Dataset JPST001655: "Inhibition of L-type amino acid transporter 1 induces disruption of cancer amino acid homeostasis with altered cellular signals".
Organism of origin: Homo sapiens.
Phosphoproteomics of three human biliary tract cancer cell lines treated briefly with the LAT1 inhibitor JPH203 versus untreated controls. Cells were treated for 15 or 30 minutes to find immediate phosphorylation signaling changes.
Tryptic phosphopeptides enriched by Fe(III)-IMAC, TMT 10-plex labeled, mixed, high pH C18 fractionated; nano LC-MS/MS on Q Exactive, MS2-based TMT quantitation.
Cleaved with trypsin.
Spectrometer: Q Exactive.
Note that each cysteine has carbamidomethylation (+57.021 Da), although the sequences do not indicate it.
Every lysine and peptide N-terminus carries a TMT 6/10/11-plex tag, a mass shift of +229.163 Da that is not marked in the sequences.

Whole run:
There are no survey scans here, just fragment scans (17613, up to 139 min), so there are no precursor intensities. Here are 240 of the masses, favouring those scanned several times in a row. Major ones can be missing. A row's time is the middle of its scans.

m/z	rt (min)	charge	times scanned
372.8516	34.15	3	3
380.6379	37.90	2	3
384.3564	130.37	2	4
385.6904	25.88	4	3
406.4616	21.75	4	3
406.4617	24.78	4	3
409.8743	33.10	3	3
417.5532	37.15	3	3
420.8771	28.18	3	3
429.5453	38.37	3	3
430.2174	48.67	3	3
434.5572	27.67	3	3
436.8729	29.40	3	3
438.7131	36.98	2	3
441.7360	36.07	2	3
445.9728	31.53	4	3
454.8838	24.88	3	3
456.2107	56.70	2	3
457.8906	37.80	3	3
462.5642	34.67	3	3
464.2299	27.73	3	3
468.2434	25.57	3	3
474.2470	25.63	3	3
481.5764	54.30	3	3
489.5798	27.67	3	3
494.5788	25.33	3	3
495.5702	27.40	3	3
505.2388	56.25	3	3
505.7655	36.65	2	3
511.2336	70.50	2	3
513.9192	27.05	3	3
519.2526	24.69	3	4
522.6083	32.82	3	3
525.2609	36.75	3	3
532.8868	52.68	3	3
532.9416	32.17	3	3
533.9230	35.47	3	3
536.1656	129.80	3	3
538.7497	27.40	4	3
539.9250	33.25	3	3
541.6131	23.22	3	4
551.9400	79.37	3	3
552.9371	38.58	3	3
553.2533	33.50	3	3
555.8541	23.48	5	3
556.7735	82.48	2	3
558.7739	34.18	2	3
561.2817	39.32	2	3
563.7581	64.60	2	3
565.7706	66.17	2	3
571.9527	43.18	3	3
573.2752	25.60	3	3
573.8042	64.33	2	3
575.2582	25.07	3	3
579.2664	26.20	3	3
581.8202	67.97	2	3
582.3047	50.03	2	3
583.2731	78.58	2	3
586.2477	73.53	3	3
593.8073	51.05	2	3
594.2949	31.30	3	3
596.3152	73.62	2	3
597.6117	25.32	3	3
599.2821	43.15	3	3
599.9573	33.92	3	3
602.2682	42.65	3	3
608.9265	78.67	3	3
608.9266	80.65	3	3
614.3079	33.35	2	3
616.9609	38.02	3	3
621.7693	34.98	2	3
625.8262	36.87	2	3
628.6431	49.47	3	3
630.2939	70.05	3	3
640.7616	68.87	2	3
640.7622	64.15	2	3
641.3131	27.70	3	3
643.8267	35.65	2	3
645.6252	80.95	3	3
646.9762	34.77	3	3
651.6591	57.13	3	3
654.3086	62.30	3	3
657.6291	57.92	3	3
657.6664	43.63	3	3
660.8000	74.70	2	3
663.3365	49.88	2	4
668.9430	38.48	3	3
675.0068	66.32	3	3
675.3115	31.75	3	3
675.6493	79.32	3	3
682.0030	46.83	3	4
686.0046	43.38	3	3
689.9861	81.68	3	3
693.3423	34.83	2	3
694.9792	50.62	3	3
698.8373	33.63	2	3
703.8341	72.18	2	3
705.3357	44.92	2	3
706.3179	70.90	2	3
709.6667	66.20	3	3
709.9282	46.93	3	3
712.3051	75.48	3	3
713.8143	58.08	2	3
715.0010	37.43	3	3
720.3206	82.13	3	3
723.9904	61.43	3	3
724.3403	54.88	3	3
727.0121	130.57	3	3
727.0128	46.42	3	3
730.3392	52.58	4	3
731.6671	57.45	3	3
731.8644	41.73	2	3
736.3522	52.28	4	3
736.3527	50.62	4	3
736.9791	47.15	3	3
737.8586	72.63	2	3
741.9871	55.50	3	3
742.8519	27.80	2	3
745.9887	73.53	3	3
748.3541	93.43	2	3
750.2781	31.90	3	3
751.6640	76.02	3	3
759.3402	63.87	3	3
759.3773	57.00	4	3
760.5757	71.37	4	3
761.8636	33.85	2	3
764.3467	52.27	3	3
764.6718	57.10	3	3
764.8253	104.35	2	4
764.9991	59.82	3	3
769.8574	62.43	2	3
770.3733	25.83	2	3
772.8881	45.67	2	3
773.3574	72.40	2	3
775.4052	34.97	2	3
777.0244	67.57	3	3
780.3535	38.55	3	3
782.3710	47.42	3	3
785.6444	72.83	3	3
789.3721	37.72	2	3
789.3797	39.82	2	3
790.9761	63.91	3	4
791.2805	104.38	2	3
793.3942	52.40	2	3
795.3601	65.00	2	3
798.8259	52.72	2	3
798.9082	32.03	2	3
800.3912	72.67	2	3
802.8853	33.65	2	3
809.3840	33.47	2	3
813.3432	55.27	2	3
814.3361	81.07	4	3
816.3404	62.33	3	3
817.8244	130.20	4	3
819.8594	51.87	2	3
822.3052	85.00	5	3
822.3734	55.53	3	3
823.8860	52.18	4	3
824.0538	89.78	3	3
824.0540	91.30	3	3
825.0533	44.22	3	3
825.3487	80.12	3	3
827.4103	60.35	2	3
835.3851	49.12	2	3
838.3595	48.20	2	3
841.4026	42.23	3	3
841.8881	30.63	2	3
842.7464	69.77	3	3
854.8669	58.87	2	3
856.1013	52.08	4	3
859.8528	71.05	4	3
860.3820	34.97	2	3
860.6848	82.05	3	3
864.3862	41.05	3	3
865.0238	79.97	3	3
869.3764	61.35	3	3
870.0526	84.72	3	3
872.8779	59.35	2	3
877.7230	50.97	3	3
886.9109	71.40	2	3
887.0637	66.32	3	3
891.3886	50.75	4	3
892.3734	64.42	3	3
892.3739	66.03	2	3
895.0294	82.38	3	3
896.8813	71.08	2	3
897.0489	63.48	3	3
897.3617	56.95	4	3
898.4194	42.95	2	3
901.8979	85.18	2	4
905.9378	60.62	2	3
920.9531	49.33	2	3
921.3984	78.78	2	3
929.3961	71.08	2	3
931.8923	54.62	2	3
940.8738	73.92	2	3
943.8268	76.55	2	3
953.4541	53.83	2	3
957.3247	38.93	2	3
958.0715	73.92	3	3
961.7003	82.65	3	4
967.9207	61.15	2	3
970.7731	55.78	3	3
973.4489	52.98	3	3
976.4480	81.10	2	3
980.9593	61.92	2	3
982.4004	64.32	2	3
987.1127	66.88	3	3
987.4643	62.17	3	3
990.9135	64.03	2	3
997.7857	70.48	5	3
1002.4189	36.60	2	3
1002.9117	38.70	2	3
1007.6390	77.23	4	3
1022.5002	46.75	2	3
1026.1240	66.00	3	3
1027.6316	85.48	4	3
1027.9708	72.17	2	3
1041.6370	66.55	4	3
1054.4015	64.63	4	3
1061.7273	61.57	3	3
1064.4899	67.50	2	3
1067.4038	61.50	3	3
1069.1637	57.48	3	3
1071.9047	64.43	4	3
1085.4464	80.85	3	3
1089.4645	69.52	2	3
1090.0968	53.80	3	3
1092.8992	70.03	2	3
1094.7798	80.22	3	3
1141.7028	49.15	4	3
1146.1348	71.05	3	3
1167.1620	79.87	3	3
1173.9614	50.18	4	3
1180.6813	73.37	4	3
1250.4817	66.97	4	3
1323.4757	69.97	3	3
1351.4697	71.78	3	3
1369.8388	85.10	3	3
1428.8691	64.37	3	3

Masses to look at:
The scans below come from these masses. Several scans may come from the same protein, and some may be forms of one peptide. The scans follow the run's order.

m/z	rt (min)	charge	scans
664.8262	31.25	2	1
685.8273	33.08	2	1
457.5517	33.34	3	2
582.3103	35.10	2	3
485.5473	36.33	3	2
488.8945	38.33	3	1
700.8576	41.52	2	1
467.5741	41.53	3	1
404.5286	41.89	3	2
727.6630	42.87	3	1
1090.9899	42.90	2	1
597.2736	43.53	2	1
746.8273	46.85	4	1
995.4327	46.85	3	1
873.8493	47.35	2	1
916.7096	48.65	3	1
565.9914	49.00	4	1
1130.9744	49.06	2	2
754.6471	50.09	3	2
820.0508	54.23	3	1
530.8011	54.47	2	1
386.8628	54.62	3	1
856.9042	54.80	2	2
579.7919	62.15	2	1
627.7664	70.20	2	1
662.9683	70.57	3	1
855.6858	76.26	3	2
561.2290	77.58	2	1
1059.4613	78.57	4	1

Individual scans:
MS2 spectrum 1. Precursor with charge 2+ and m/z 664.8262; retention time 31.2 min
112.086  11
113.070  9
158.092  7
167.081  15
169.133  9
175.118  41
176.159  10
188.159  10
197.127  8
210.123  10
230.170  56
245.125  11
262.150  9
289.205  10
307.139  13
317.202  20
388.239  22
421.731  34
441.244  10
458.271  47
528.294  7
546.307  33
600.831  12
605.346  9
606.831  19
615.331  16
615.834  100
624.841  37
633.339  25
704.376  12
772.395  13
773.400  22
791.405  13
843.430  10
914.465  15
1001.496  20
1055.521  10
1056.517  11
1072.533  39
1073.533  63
Match: SAASSAS(+79.97)PVSR (almost certain)
Protein: DNA repair protein XRCC1 (XRCC1, P18887)
Peak annotations: y1 175.118 | y2 262.150 | y4 458.271 | b1 317.202 | b2 388.239 | b4 546.307 | b5 633.339 | b6 704.376 | y1-NH3 158.092 | y2-NH3 245.125 | y4-NH3 441.244 | y8-H3PO4 772.395 | y9-H3PO4 843.430 | y10-H3PO4 914.465 | b4-H2O 528.294 | b5-H2O 615.331 | b7-H3PO4 773.400 | a1 289.205 | a5 605.346 | p-H3PO4^2 615.834 | internal PV-CO 169.133 | internal PV 197.127 | R-NH3 immonium 112.086 | intact tag 230.170

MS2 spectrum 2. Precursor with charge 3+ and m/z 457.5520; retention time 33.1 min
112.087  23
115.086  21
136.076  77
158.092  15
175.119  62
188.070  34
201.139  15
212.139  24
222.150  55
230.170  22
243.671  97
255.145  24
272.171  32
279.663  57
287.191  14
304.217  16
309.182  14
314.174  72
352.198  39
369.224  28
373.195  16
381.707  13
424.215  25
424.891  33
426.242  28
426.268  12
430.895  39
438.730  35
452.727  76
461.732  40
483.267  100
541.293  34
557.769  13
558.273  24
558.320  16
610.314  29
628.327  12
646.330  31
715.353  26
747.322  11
Match: GRDS(+79.97)YGGPPR (almost certain)
Protein: RNA-binding motif protein, X chromosome (RBMX, P38159) (or a close relative)
Peak annotations: y1 175.119 | y2 272.171 | y3 369.224 | y4 426.242 | y5 483.267 | y6 646.330 | b1 287.191 | b2^2 222.150 | b3 558.320 | b3^2 279.663 | y1-NH3 158.092 | y2-NH3 255.145 | y3-NH3 352.198 | y7-H3PO4 715.353 | b2-NH3 426.268 | b3-NH3 541.293 | b4-H3PO4^2 314.174 | b6-H3PO4^2 424.215 | b7-H3PO4^2 452.727 | p-H3PO4^3 424.891 | R-NH3 immonium 112.087 | Y immonium 136.076 | intact tag 230.170

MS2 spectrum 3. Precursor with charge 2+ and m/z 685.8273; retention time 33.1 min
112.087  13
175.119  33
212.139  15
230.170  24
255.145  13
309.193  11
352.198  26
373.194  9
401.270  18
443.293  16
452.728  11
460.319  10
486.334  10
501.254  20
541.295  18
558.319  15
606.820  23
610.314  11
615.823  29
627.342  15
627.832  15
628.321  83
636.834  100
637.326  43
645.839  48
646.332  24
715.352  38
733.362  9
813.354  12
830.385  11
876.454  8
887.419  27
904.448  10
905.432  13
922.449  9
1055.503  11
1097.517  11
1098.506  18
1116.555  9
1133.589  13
Same neutral mass as scan 2, at another charge and at about the same time. The peaks in common include that scan's b3, y1 and y6.
Match: GRDS(+79.97)YGGPPR (almost certain)
Protein: RNA-binding motif protein, X chromosome (RBMX, P38159) (or a close relative)
Peak annotations: y1 175.119 | y6 646.332 | b2 443.293 | b3 558.319 | y2-NH3 255.145 | y3-NH3 352.198 | y7-H3PO4 715.352 | y8-H3PO4 830.385 | b3-NH3 541.295 | b4-H3PO4 627.342 | b7-H3PO4 904.448 | b7-H3PO4^2 452.728 | b8-H3PO4^2 501.254 | p-H3PO4^2 636.834 | R-NH3 immonium 112.087 | intact tag 230.170

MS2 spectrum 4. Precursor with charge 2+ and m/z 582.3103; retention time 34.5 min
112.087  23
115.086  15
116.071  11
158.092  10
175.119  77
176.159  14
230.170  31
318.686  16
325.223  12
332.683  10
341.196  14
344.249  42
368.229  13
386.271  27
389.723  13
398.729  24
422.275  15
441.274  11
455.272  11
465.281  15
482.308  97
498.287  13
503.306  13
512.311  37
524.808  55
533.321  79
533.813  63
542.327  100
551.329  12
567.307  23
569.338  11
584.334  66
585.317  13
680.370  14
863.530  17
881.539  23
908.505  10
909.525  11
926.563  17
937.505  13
Match: RES(+79.97)PPIR (almost certain)
Protein: Nuclear receptor corepressor 1 (NCOR1, O75376)
Peak annotations: y1 175.119 | y4 482.308 | b1 386.271 | y1-NH3 158.092 | y3-NH3 368.229 | y4-NH3 465.281 | y5-H3PO4 551.329 | y6-H3PO4 680.370 | b2-NH3 498.287 | b3-H3PO4 584.334 | b4-H3PO4^2 341.196 | b5-H3PO4^2 389.723 | p-H3PO4^2 533.321 | R-NH3 immonium 112.087 | intact tag 230.170

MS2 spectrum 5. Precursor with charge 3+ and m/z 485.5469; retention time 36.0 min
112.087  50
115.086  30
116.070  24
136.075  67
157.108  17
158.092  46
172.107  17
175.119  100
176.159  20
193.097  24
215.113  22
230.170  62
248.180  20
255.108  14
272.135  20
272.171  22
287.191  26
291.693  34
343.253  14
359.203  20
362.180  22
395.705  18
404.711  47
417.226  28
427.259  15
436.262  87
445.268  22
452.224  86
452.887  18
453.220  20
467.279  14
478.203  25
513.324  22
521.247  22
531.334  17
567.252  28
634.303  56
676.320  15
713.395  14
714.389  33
Match: GYS(+79.97)DRDGYGR (almost certain)
Protein: RNA-binding motif protein, X chromosome (RBMX, P38159)
Peak annotations: y1 175.119 | y4 452.224 | y5 567.252 | y6^2 362.180 | b1 287.191 | y1-H2O 157.108 | y1-NH3 158.092 | y2-NH3 215.113 | b4-H3PO4 634.303 | b5-H3PO4^2 395.705 | b6-H3PO4^2 453.220 | p-H3PO4^3 452.887 | internal DR 272.135 | R-NH3 immonium 112.087 | Y immonium 136.075 | intact tag 230.170

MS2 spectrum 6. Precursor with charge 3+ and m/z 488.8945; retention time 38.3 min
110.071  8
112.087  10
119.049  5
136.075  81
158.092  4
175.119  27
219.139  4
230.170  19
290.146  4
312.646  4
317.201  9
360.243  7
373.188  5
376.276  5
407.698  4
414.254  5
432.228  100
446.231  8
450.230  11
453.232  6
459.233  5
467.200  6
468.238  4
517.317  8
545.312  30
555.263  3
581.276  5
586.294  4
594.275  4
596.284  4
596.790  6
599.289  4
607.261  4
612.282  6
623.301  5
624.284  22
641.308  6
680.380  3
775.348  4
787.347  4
Match: SDLYSS(+79.97)GRDR (about even); else SDLYS(+79.97)SGRDR (about even)
Positional isomers that this scan does not fully resolve.
Protein: RNA-binding motif protein, X chromosome (RBMX, P38159)
Peak annotations (top candidate): y1 175.119 | y2 290.146 | b1 317.201 | b2 432.228 | b3 545.312 | y1-NH3 158.092 | y8-H3PO4^2 468.238 | b9-H3PO4^2 596.790 | a3 517.317 | R-NH3 immonium 112.087 | Y immonium 136.075 | intact tag 230.170

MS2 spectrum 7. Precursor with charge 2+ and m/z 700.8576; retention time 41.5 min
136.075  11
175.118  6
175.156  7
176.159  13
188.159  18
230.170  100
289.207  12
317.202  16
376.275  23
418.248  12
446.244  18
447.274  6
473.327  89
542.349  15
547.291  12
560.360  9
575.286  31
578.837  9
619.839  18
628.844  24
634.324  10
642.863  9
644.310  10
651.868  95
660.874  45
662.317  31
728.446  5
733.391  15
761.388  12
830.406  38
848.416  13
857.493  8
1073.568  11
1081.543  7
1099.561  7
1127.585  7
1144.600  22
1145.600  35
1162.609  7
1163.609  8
Match: SEESVS(+79.97)PK (almost certain)
Protein: Zinc finger protein 40 (HIVEP1, P15822)
Peak annotations: y1 376.275 | y2 473.327 | b1 317.202 | b2 446.244 | b3 575.286 | b4 662.317 | b5 761.388 | y3-H3PO4 542.349 | y5-H3PO4 728.446 | y6-H3PO4 857.493 | b4-H2O 644.310 | b6-H3PO4 830.406 | a1 289.207 | a2 418.248 | a3 547.291 | a4 634.324 | a5 733.391 | p-H3PO4^2 651.868 | intact tag 230.170

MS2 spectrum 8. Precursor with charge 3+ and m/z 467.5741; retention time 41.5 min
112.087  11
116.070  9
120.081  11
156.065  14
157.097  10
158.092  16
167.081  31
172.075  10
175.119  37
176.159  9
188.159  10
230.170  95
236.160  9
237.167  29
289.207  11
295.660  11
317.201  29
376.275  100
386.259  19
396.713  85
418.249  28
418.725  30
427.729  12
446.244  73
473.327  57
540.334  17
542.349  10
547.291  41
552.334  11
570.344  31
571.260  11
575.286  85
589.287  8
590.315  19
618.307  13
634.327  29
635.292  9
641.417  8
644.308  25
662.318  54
Same neutral mass as scan 7, at another charge and at about the same time. Shared peaks include that scan's b1, b2, b3, b4, y1 and y2.
Match: SEESVS(+79.97)PK (almost certain)
Protein: Zinc finger protein 40 (HIVEP1, P15822)
Peak annotations: y1 376.275 | y2 473.327 | y2^2 237.167 | b1 317.201 | b2 446.244 | b3 575.286 | b4 662.318 | y3-H3PO4 542.349 | y4-H3PO4 641.417 | b4-H2O 644.308 | a1 289.207 | a2 418.249 | a3 547.291 | a4 634.327 | intact tag 230.170

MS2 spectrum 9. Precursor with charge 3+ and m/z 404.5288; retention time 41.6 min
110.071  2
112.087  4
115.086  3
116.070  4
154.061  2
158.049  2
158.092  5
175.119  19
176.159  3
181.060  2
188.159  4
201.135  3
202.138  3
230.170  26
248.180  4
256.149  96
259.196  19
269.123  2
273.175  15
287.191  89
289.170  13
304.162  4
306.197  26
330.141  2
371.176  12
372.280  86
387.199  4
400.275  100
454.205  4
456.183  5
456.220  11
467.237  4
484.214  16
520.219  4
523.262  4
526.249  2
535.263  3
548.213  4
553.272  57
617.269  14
Match: GLPPS(+79.97)M(+15.99)ER (almost certain)
Protein: RNA-binding motif protein, X chromosome (RBMX, P38159)
Peak annotations: y1 175.119 | y2 304.162 | b1 287.191 | b2 400.275 | y1-NH3 158.092 | y3-CH4SO 387.199 | y4-H3PO4 520.219 | y5-H3PO4 617.269 | a1 259.196 | a2 372.280 | R-NH3 immonium 112.087 | intact tag 230.170

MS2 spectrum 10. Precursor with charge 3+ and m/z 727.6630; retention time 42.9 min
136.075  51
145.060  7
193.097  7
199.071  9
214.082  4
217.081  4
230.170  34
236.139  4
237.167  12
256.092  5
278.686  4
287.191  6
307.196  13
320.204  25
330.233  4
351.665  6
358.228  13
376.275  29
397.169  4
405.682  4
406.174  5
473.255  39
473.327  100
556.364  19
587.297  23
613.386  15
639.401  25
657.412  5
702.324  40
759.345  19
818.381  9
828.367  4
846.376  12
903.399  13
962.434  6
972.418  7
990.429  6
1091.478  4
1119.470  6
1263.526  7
Match: GADNDGSGSESGYTT(+79.97)PK (almost certain)
Protein: FMR1-interacting protein NUFIP2 (NUFIP2, Q7Z417)
Peak annotations: y1 376.275 | y2 473.327 | y2^2 237.167 | b1 287.191 | b2 358.228 | b3 473.255 | b4 587.297 | b5 702.324 | b6 759.345 | b7 846.376 | b8 903.399 | b9 990.429 | b10 1119.470 | b12 1263.526 | y3-H3PO4 556.364 | y3-H3PO4^2 278.686 | y4-H3PO4 657.412 | b7-H2O 828.367 | b9-H2O 972.418 | a2 330.233 | a7 818.381 | a9 962.434 | a10 1091.478 | internal GS 145.060 | internal SE-H2O 199.071 | internal SE 217.081 | Y immonium 136.075 | intact tag 230.170

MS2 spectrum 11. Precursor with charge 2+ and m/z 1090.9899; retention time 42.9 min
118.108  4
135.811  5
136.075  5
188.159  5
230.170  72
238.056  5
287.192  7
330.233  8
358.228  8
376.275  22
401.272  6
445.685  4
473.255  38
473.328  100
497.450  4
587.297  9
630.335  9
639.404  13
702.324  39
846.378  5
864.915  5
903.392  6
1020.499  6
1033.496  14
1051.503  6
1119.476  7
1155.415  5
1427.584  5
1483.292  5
The same neutral mass as scan 10, at another charge and at about the same time. The peaks in common include scan 10's b3, b4, b5, b7, b8, b10, y1 and y2.
Match: GADNDGSGSESGYTT(+79.97)PK (more likely than not); else GADNDGSGSESGYT(+79.97)TPK (less likely); else GADNDGSGSES(+79.97)GYTTPK (less likely); else GADNDGSGSESGY(+79.97)TTPK (less likely)
Positional isomers that this scan does not fully resolve.
Protein: FMR1-interacting protein NUFIP2 (NUFIP2, Q7Z417)
Peak annotations (top candidate): y1 376.275 | y2 473.328 | b1 287.192 | b2 358.228 | b3 473.255 | b4 587.297 | b5 702.324 | b7 846.378 | b8 903.392 | b10 1119.476 | a2 330.233 | Y immonium 136.075 | intact tag 230.170

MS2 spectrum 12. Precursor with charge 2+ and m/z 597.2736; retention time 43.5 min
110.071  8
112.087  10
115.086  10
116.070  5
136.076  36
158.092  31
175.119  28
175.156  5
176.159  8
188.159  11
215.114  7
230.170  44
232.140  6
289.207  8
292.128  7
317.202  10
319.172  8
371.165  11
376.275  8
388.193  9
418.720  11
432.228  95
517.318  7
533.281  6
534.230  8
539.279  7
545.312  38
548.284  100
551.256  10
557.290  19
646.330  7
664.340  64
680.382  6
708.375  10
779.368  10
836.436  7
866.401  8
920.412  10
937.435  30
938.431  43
Match: SDLYS(+79.97)SGR (highly likely); else SDLYSS(+79.97)GR (less likely)
Positional isomers that this scan does not fully resolve.
Protein: RNA-binding motif protein, X chromosome (RBMX, P38159)
Peak annotations (top candidate): y1 175.119 | y2 232.140 | y3 319.172 | b1 317.202 | b2 432.228 | b3 545.312 | b4 708.375 | y1-NH3 158.092 | y2-NH3 215.114 | y4-H3PO4 388.193 | y5-H3PO4 551.256 | y6-H3PO4 664.340 | y7-H3PO4 779.368 | a1 289.207 | a3 517.318 | a4 680.382 | p-H3PO4^2 548.284 | R-NH3 immonium 112.087 | Y immonium 136.076 | intact tag 230.170

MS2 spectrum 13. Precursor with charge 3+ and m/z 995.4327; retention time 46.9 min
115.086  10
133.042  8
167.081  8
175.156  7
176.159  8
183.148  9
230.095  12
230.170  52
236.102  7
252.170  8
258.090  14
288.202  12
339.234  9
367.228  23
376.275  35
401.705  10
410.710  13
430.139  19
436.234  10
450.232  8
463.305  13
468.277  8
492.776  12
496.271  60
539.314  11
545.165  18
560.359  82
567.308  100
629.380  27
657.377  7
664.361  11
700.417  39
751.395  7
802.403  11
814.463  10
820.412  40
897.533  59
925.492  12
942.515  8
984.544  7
Match: HEAPSS(+79.97)PISGQPCGDDQNAS(+79.97)PSK (highly likely)
Protein: Nuclear receptor corepressor 1 (NCOR1, O75376)
Peak annotations: y1 376.275 | y2 463.305 | y3 560.359 | b1 367.228 | b2 496.271 | b3 567.308 | b4 664.361 | b5 751.395 | y4-H3PO4 629.380 | y5-H3PO4 700.417 | y6-H3PO4 814.463 | y7-H3PO4 942.515 | b6-H3PO4 820.412 | b6-H3PO4^2 410.710 | a1 339.234 | a2 468.277 | a3 539.314 | internal PC-CO 230.095 | internal PC 258.090 | internal PCGD 430.139 | internal PCGDD 545.165 | C(cam) immonium 133.042 | intact tag 230.170

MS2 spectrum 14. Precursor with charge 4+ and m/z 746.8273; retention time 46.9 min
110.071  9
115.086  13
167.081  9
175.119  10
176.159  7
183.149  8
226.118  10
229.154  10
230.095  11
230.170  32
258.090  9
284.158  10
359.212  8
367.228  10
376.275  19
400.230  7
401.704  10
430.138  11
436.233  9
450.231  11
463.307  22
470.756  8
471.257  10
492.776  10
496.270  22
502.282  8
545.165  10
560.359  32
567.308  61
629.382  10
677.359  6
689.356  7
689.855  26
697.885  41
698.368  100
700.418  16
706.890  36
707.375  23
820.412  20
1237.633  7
The same neutral mass as scan 13, at another charge and at about the same time. The peaks in common include that scan's b1, b2, b3, y1, y2 and y3.
Match: HEAPSS(+79.97)PISGQPCGDDQNAS(+79.97)PSK (more likely than not); else HEAPS(+79.97)SPISGQPCGDDQNAS(+79.97)PSK (less likely); else HEAPSSPIS(+79.97)GQPCGDDQNAS(+79.97)PSK (less likely)
Positional isomers that this scan does not fully resolve.
Protein: Nuclear receptor corepressor 1 (NCOR1, O75376)
Peak annotations (top candidate): y1 376.275 | y2 463.307 | y3 560.359 | b1 367.228 | b2 496.270 | b3 567.308 | b3^2 284.158 | y4-H3PO4 629.382 | y5-H3PO4 700.418 | b6-H3PO4 820.412 | internal PCGD 430.138 | internal PCGDD 545.165 | H immonium 110.071 | intact tag 230.170

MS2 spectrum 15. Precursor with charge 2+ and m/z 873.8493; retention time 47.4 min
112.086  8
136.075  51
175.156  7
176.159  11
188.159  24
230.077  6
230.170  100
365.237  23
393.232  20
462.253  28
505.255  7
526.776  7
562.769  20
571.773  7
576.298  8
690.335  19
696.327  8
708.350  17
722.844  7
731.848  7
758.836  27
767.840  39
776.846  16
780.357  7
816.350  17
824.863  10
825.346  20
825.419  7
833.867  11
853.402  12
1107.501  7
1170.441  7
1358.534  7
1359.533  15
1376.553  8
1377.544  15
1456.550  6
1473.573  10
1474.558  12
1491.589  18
Match: YS(+79.97)GGNYRDNYDN (highly likely)
Protein: RNA-binding protein 3 (RBM3, P98179)
Peak annotations: b1 393.232 | b7 1107.501 | y2-H2O 230.077 | y10-NH3 1170.441 | b2-H3PO4 462.253 | b4-H3PO4 576.298 | b5-H3PO4 690.335 | b6-H3PO4 853.402 | b7-H3PO4^2 505.255 | b8-H3PO4^2 562.769 | b11-H3PO4^2 758.836 | a1 365.237 | p-H3PO4^2 824.863 | R-NH3 immonium 112.086 | Y immonium 136.075 | intact tag 230.170

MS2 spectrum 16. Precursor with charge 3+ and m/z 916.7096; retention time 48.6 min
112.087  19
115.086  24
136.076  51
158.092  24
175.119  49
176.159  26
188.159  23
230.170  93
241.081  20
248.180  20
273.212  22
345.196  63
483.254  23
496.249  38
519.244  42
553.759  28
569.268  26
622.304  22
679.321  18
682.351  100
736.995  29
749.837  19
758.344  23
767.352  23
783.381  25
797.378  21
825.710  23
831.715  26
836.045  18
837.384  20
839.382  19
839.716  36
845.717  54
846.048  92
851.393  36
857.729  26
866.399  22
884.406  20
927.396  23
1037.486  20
Match: DGYGGSRDS(+79.97)YSSS(+79.97)RSDLYSSGR (less likely); else DGYGGSRDS(+79.97)YSS(+79.97)SRSDLYSSGR (less likely); else DGYGGSRDS(+79.97)YSSSRS(+79.97)DLYSSGR (less likely); else DGYGGSRDS(+79.97)YS(+79.97)SSRSDLYSSGR (less likely)
Positional isomers that this scan does not fully resolve.
Protein: RNA-binding motif protein, X chromosome (RBMX, P38159), if the peptide is right
Peak annotations (top candidate): y1 175.119 | y5 569.268 | y6 682.351 | y7 797.378 | y8 884.406 | b1 345.196 | b4 622.304 | b5 679.321 | b8 1037.486 | b8^2 519.244 | y1-NH3 158.092 | y8-H2O 866.399 | b9-H3PO4^2 553.759 | b15-H3PO4^2 927.396 | R-NH3 immonium 112.087 | Y immonium 136.076 | intact tag 230.170

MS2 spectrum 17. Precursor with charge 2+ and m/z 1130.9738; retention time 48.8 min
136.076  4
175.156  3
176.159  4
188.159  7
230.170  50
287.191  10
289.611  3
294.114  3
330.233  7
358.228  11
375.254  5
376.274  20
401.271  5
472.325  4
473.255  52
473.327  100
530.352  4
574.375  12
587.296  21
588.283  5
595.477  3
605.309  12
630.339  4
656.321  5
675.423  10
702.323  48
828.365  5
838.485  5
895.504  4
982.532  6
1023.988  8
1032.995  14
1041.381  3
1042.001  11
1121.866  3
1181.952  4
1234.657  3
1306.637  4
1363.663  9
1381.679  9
Against scan 10, this peptide measures about 79.97 Da heavier. Recurring here: that scan's b1, b2, b3, b4, b5, y1 and y2.
Match: GADNDGS(+79.97)GS(+79.97)ESGYTTPK (highly likely)
Protein: FMR1-interacting protein NUFIP2 (NUFIP2, Q7Z417)
Peak annotations: y1 376.274 | y2 473.327 | y3 574.375 | y4 675.423 | y5 838.485 | y6 895.504 | y7 982.532 | b1 287.191 | b2 358.228 | b3 473.255 | b4 587.296 | b5 702.323 | b7-H3PO4 828.365 | a2 330.233 | Y immonium 136.076 | intact tag 230.170

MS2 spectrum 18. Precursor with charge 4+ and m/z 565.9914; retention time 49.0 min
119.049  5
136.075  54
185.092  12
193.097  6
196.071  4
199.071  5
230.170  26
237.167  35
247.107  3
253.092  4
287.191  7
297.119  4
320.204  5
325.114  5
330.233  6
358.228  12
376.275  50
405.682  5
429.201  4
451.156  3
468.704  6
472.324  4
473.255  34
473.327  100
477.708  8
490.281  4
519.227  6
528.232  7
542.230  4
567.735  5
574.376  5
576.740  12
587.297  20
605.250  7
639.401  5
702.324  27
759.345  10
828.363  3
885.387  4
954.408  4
Match: GADNDGS(+79.97)GS(+79.97)ESGYTTPK (less likely); else GADNDGS(+79.97)GSES(+79.97)GYTTPK (less likely); else GADNDGS(+79.97)GSESGY(+79.97)TTPK (less likely); else GADNDGS(+79.97)GSESGYT(+79.97)TPK (less likely)
Positional isomers that this scan does not fully resolve.
Protein: FMR1-interacting protein NUFIP2 (NUFIP2, Q7Z417), if the peptide is right
Peak annotations (top candidate): y1 376.275 | y2 473.327 | y2^2 237.167 | y3 574.376 | b1 287.191 | b2 358.228 | b3 473.255 | b4 587.297 | b5 702.324 | b6 759.345 | b7-H3PO4 828.363 | b8-H3PO4 885.387 | a2 330.233 | Y immonium 136.075 | intact tag 230.170

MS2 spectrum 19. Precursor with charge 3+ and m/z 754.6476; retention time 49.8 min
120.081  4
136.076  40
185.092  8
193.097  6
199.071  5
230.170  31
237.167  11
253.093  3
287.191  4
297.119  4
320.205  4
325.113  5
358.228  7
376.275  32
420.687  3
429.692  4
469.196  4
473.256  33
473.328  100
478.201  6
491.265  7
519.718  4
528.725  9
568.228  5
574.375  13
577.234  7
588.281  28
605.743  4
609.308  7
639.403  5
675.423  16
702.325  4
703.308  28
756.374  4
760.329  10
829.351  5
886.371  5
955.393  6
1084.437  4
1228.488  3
Relative to scan 17, this peptide measures about 0.99 Da heavier. Shared peaks include that scan's b1, b2, b3, y1, y2, y3 and y4. Moved by the same mass: scan 17's b4 to 588.281, b5 to 703.308.
Match: GADN(+0.98)DGSGS(+79.97)ES(+79.97)GYTTPK (highly likely)
Protein: FMR1-interacting protein NUFIP2 (NUFIP2, Q7Z417)
Peak annotations: y1 376.275 | y2 473.328 | y2^2 237.167 | y3 574.375 | y4 675.423 | b1 287.191 | b2 358.228 | b3 473.256 | b4 588.281 | b5 703.308 | b6 760.329 | b7-H2O 829.351 | b8-H2O 886.371 | Y immonium 136.076 | intact tag 230.170

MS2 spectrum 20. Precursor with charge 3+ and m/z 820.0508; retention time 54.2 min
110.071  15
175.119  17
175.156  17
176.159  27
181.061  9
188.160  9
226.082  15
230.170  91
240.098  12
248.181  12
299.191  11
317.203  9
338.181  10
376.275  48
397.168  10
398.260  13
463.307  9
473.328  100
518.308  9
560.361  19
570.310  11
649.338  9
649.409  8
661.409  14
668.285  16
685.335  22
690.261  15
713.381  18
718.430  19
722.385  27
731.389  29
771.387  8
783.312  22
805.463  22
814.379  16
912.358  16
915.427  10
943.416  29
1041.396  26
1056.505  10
Match: S(+79.97)VGDDEELQQNESGTSPK (almost certain)
Protein: Zinc finger protein 40 (HIVEP1, P15822)
Peak annotations: y1 376.275 | y2 473.328 | y3 560.361 | y4 661.409 | y5 718.430 | y6 805.463 | b1 397.168 | b4 668.285 | b5 783.312 | b6 912.358 | b7 1041.396 | b2-H3PO4 398.260 | b4-H3PO4 570.310 | b5-H3PO4 685.335 | b7-H3PO4 943.416 | b8-H3PO4 1056.505 | p-NH3^3 814.379 | intact tag 230.170

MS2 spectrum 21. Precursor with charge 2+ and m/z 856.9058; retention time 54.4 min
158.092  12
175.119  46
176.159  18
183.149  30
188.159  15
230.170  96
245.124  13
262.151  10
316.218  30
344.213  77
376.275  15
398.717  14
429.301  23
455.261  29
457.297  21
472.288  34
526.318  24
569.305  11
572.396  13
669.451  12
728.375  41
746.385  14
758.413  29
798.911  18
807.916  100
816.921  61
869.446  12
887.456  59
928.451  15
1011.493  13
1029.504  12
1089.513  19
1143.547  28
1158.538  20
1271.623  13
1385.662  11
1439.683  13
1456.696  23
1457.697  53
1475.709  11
Match: NLS(+79.97)SDEATNPISR (almost certain)
Protein: FMR1-interacting protein NUFIP2 (NUFIP2, Q7Z417)
Peak annotations: y1 175.119 | y2 262.151 | y4 472.288 | y7 758.413 | y8 887.456 | y10 1089.513 | b1 344.213 | b2 457.297 | y1-NH3 158.092 | y2-NH3 245.124 | y4-NH3 455.261 | y5-NH3 569.305 | y8-H2O 869.446 | y11-H3PO4 1158.538 | y12-H3PO4 1271.623 | b3-H3PO4 526.318 | b5-H3PO4 728.375 | b7-H3PO4 928.451 | b8-H3PO4 1029.504 | b9-H3PO4 1143.547 | a1 316.218 | a2 429.301 | p-H3PO4^2 807.916 | intact tag 230.170

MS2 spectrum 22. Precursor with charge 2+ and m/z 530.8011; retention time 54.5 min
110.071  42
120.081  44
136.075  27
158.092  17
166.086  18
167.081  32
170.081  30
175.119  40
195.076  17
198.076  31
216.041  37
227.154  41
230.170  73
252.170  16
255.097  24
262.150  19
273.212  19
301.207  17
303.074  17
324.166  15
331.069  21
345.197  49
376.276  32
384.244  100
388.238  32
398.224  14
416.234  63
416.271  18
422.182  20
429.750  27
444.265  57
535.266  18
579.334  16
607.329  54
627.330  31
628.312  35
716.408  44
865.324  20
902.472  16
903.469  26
Match: DVYLS(-18.01)PR (highly likely)
Protein: RNA-binding motif protein, X chromosome (RBMX, P38159) (or a close relative)
Peak annotations: y1 175.119 | y6 716.408 | b1 345.197 | b2 444.265 | b3 607.329 | y1-NH3 158.092 | y3-NH3 324.166 | a2 416.271 | a3 579.334 | Y immonium 136.075 | intact tag 230.170

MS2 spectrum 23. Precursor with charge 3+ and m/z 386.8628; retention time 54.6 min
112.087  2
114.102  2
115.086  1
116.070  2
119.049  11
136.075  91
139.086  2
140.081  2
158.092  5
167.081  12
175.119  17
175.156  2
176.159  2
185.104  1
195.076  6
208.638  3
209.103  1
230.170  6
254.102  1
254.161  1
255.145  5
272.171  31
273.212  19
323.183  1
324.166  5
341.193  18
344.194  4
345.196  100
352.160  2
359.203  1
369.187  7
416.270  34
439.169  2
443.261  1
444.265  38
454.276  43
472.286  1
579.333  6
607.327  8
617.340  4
Compared with scan 22, this peptide measures about 97.98 Da heavier. Shared peaks include that scan's b1, b2, b3 and y1.
Match: DVYLS(+79.97)PR (almost certain)
Protein: RNA-binding motif protein, X chromosome (RBMX, P38159) (or a close relative)
Peak annotations: y1 175.119 | y2 272.171 | y3 439.169 | b1 345.196 | b2 444.265 | b3 607.327 | y1-NH3 158.092 | y2-H2O 254.161 | y2-NH3 255.145 | y3-H3PO4 341.193 | y4-H3PO4 454.276 | y5-H3PO4 617.340 | a2 416.270 | a3 579.333 | R-NH3 immonium 112.087 | Y immonium 136.075 | intact tag 230.170

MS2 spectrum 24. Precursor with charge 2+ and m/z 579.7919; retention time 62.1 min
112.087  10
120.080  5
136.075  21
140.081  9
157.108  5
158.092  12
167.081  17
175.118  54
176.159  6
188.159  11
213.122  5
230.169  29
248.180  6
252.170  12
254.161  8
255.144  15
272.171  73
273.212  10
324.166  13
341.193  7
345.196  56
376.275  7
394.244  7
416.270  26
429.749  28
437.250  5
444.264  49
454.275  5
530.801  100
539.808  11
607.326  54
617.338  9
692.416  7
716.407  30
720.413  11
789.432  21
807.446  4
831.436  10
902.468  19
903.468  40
Same neutral mass as scan 23, in a different charge state, but 8 min later. Recurring here: scan 23's b1, b2, b3, y1 and y2.
Match: DVYLS(+79.97)PR (almost certain)
Protein: RNA-binding motif protein, X chromosome (RBMX, P38159) (or a close relative)
Peak annotations: y1 175.118 | y2 272.171 | b1 345.196 | b2 444.264 | b3 607.326 | b4 720.413 | y1-H2O 157.108 | y1-NH3 158.092 | y2-H2O 254.161 | y2-NH3 255.144 | y3-H3PO4 341.193 | y4-H3PO4 454.275 | y5-H3PO4 617.338 | y6-H3PO4 716.407 | b5-H3PO4 789.432 | a2 416.270 | a4 692.416 | p-H3PO4^2 530.801 | R-NH3 immonium 112.087 | Y immonium 136.075 | intact tag 230.169

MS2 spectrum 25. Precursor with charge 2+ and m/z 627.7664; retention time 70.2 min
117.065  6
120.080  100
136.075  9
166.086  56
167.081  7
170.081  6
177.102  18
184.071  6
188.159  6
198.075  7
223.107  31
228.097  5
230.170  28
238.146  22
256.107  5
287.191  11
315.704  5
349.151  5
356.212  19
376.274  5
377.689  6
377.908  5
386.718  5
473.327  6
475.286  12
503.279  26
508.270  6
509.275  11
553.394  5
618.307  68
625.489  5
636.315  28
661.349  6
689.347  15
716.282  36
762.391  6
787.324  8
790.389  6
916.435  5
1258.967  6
Match: no peptide assigned

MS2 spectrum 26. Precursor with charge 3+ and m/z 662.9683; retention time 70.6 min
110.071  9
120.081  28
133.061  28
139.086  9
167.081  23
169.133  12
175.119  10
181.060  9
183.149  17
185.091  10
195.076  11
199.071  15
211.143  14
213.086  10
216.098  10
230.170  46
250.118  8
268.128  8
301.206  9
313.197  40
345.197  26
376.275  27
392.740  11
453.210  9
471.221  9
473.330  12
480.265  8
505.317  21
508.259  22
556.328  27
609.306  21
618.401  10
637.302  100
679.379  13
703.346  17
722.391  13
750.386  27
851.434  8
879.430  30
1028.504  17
Match: DYEIESQNPLAS(+79.97)PTN (more likely than not); else DYEIESQNPLASPT(+79.97)N (less likely)
Positional isomers that this scan does not fully resolve.
Protein: FMR1-interacting protein NUFIP2 (NUFIP2, Q7Z417)
Peak annotations (top candidate): y1 133.061 | b1 345.197 | b2 508.259 | b3 637.302 | b4 750.386 | b5 879.430 | y2-H2O 216.098 | y5-H3PO4 471.221 | a2 480.265 | a3 609.306 | a4 722.391 | a5 851.434 | intact tag 230.170

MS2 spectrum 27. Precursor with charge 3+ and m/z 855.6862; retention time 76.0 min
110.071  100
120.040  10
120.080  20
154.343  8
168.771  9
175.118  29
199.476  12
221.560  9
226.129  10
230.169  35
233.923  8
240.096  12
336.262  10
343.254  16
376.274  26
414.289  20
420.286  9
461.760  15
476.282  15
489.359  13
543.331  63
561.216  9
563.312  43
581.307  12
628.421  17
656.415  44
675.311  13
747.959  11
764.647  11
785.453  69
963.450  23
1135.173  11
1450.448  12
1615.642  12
Match: LAEIEHS(+79.97)STES(+79.97)S(+79.97)FDSTLSR (less likely); else LAEIEHSS(+79.97)TES(+79.97)S(+79.97)FDSTLSR (less likely); else LAEIEHS(+79.97)ST(+79.97)ESS(+79.97)FDSTLSR (less likely); else LAEIEHSST(+79.97)ES(+79.97)S(+79.97)FDSTLSR (less likely)
Positional isomers that this scan does not fully resolve.
Protein: Zinc finger protein 40 (HIVEP1, P15822), if the peptide is right
Peak annotations (top candidate): y1 175.118 | y4 476.282 | y5 563.312 | b1 343.254 | b2 414.289 | b3 543.331 | b4 656.415 | b5 785.453 | b6^2 461.760 | a4 628.421 | H immonium 110.071 | F immonium 120.080 | intact tag 230.169

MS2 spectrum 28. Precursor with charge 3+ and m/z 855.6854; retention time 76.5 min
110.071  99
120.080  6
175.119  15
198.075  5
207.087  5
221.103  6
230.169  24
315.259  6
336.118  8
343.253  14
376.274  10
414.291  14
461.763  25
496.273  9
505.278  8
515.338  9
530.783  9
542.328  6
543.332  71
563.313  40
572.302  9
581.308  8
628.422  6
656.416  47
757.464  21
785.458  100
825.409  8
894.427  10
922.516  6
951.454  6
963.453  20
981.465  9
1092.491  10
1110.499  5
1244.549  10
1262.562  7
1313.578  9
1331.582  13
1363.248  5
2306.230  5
Match: LAEIEHS(+79.97)ST(+79.97)ESS(+79.97)FDSTLSR (less likely); else LAEIEHS(+79.97)S(+79.97)TESS(+79.97)FDSTLSR (less likely); else LAEIEHSS(+79.97)T(+79.97)ESS(+79.97)FDSTLSR (less likely)
Positional isomers that this scan does not fully resolve.
Protein: Zinc finger protein 40 (HIVEP1, P15822)
Peak annotations (top candidate): y1 175.119 | y5 563.313 | y7 825.409 | b1 343.253 | b2 414.291 | b3 543.332 | b4 656.416 | b5 785.458 | b6 922.516 | b6^2 461.763 | y8-H3PO4 894.427 | y9-H3PO4 981.465 | y10-H3PO4 1110.499 | b7-H3PO4^2 496.273 | a1 315.259 | a3 515.338 | a4 628.422 | a5 757.464 | H immonium 110.071 | F immonium 120.080 | intact tag 230.169

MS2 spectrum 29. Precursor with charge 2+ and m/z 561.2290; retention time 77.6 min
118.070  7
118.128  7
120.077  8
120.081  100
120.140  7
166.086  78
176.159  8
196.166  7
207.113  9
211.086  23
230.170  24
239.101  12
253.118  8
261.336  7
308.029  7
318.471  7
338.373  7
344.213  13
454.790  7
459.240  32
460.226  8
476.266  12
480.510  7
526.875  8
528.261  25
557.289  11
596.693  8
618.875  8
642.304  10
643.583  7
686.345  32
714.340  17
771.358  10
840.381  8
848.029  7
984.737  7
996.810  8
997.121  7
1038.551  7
Match: NDS(+79.97)WGSF (almost certain)
Protein: FMR1-interacting protein NUFIP2 (NUFIP2, Q7Z417)
Peak annotations: y1 166.086 | y2 253.118 | b1 344.213 | b2 459.240 | b3-H3PO4 528.261 | b4-H3PO4 714.340 | b5-H3PO4 771.358 | F immonium 120.081 | intact tag 230.170

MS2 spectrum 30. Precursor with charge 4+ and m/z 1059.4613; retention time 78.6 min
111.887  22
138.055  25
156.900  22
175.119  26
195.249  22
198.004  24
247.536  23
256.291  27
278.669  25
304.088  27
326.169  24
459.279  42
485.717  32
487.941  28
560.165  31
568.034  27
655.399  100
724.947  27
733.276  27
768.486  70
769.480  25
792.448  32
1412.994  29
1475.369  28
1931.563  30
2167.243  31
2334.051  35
Match: AASPVLQEDIDIEGVQS(+79.97)EGQDNGAEDS(+79.97)GDTEDELRR with an M+1 precursor (less likely); else AASPVLQEDIDIEGVQS(+79.97)EGQDNGAEDSGDT(+79.97)EDELRR with an M+1 precursor (less likely); else AASPVLQEDIDIEGVQSEGQDNGAEDS(+79.97)GDT(+79.97)EDELRR with an M+1 precursor (less likely); else AASPVLQEDIDIEGVQS(+79.97)EGQDN(+0.98)GAEDS(+79.97)GDTEDELRR (less likely)
Protein: DNA repair protein XRCC1 (XRCC1, P18887), if the peptide is right
Peak annotations (top candidate): y1 175.119 | y19^3 724.947 | b3 459.279 | b5 655.399 | b6 768.486

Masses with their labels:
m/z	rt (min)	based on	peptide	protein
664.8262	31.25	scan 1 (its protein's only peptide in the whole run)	SAASSAS(+79.97)PVSR	XRCC1 (rests on one peptide)
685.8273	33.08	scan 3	GRDS(+79.97)YGGPPR	RBMX (or a close relative)
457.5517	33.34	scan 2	GRDS(+79.97)YGGPPR	RBMX (or a close relative)
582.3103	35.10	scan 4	RES(+79.97)PPIR	NCOR1
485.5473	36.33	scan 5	GYS(+79.97)DRDGYGR	RBMX
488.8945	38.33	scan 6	SDLYSS(+79.97)GRDR (site uncertain)	RBMX
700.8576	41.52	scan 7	SEESVS(+79.97)PK	HIVEP1
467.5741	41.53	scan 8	SEESVS(+79.97)PK	HIVEP1
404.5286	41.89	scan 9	GLPPS(+79.97)M(+15.99)ER	RBMX
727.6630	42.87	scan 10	GADNDGSGSESGYTT(+79.97)PK	NUFIP2
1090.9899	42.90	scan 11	GADNDGSGSESGYTT(+79.97)PK (site uncertain)	NUFIP2
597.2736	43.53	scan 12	SDLYS(+79.97)SGR (site uncertain)	RBMX
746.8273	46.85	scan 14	HEAPSS(+79.97)PISGQPCGDDQNAS(+79.97)PSK (site uncertain)	NCOR1
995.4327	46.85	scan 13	HEAPSS(+79.97)PISGQPCGDDQNAS(+79.97)PSK	NCOR1
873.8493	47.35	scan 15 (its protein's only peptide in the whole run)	YS(+79.97)GGNYRDNYDN	RBM3 (rests on one peptide)
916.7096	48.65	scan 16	DGYGGSRDS(+79.97)YSSS(+79.97)RSDLYSSGR (only a guess)	RBMX, if the peptide is right
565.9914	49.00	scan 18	GADNDGS(+79.97)GS(+79.97)ESGYTTPK (only a guess)	NUFIP2, if the peptide is right
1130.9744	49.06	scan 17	GADNDGS(+79.97)GS(+79.97)ESGYTTPK	NUFIP2
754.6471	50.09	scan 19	GADN(+0.98)DGSGS(+79.97)ES(+79.97)GYTTPK	NUFIP2
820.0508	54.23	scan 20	S(+79.97)VGDDEELQQNESGTSPK	HIVEP1
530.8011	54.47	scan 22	DVYLS(-18.01)PR	RBMX (or a close relative)
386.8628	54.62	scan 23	DVYLS(+79.97)PR	RBMX (or a close relative)
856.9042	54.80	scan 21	NLS(+79.97)SDEATNPISR	NUFIP2
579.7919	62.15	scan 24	DVYLS(+79.97)PR	RBMX (or a close relative)
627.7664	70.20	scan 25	not assigned	-
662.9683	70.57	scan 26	DYEIESQNPLAS(+79.97)PTN (site uncertain)	NUFIP2
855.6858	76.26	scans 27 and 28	LAEIEHS(+79.97)ST(+79.97)ESS(+79.97)FDSTLSR (site uncertain)	HIVEP1
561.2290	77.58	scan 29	NDS(+79.97)WGSF	NUFIP2
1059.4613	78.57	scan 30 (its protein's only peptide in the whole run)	AASPVLQEDIDIEGVQS(+79.97)EGQDNGAEDS(+79.97)GDTEDELRR with an M+1 precursor (only a guess)	XRCC1, if the peptide is right (rests on one peptide)

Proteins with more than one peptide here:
- Scans 2, 3, 5, 6, 9, 12, 22, 23 and 24: 6 peptides of RNA-binding motif protein, X chromosome (RBMX, P38159). These scans cover residues 186-195, 204-210, 259-268, 332-341 and 348-355 of its 391 residues. 2 of the peptides could also come from a close relative. Scan 16 may belong here too.
- Scans 4, 13 and 14: 2 peptides of Nuclear receptor corepressor 1 (NCOR1, O75376). These scans cover residues 153-175 and 1320-1326 of its 2440 residues.
- Scans 7, 8, 20 and 28: 3 peptides of Zinc finger protein 40 (HIVEP1, P15822). These scans cover residues 125-132, 1036-1053 and 1286-1304 of its 2718 residues. Scan 27 may belong here too.
- Scans 10, 11, 17, 19, 21, 26 and 29: 4 peptides of FMR1-interacting protein NUFIP2 (NUFIP2, Q7Z417). These scans cover residues 110-122, 206-222, 618-632 and 650-656 of its 695 residues. Scan 18 may belong here too.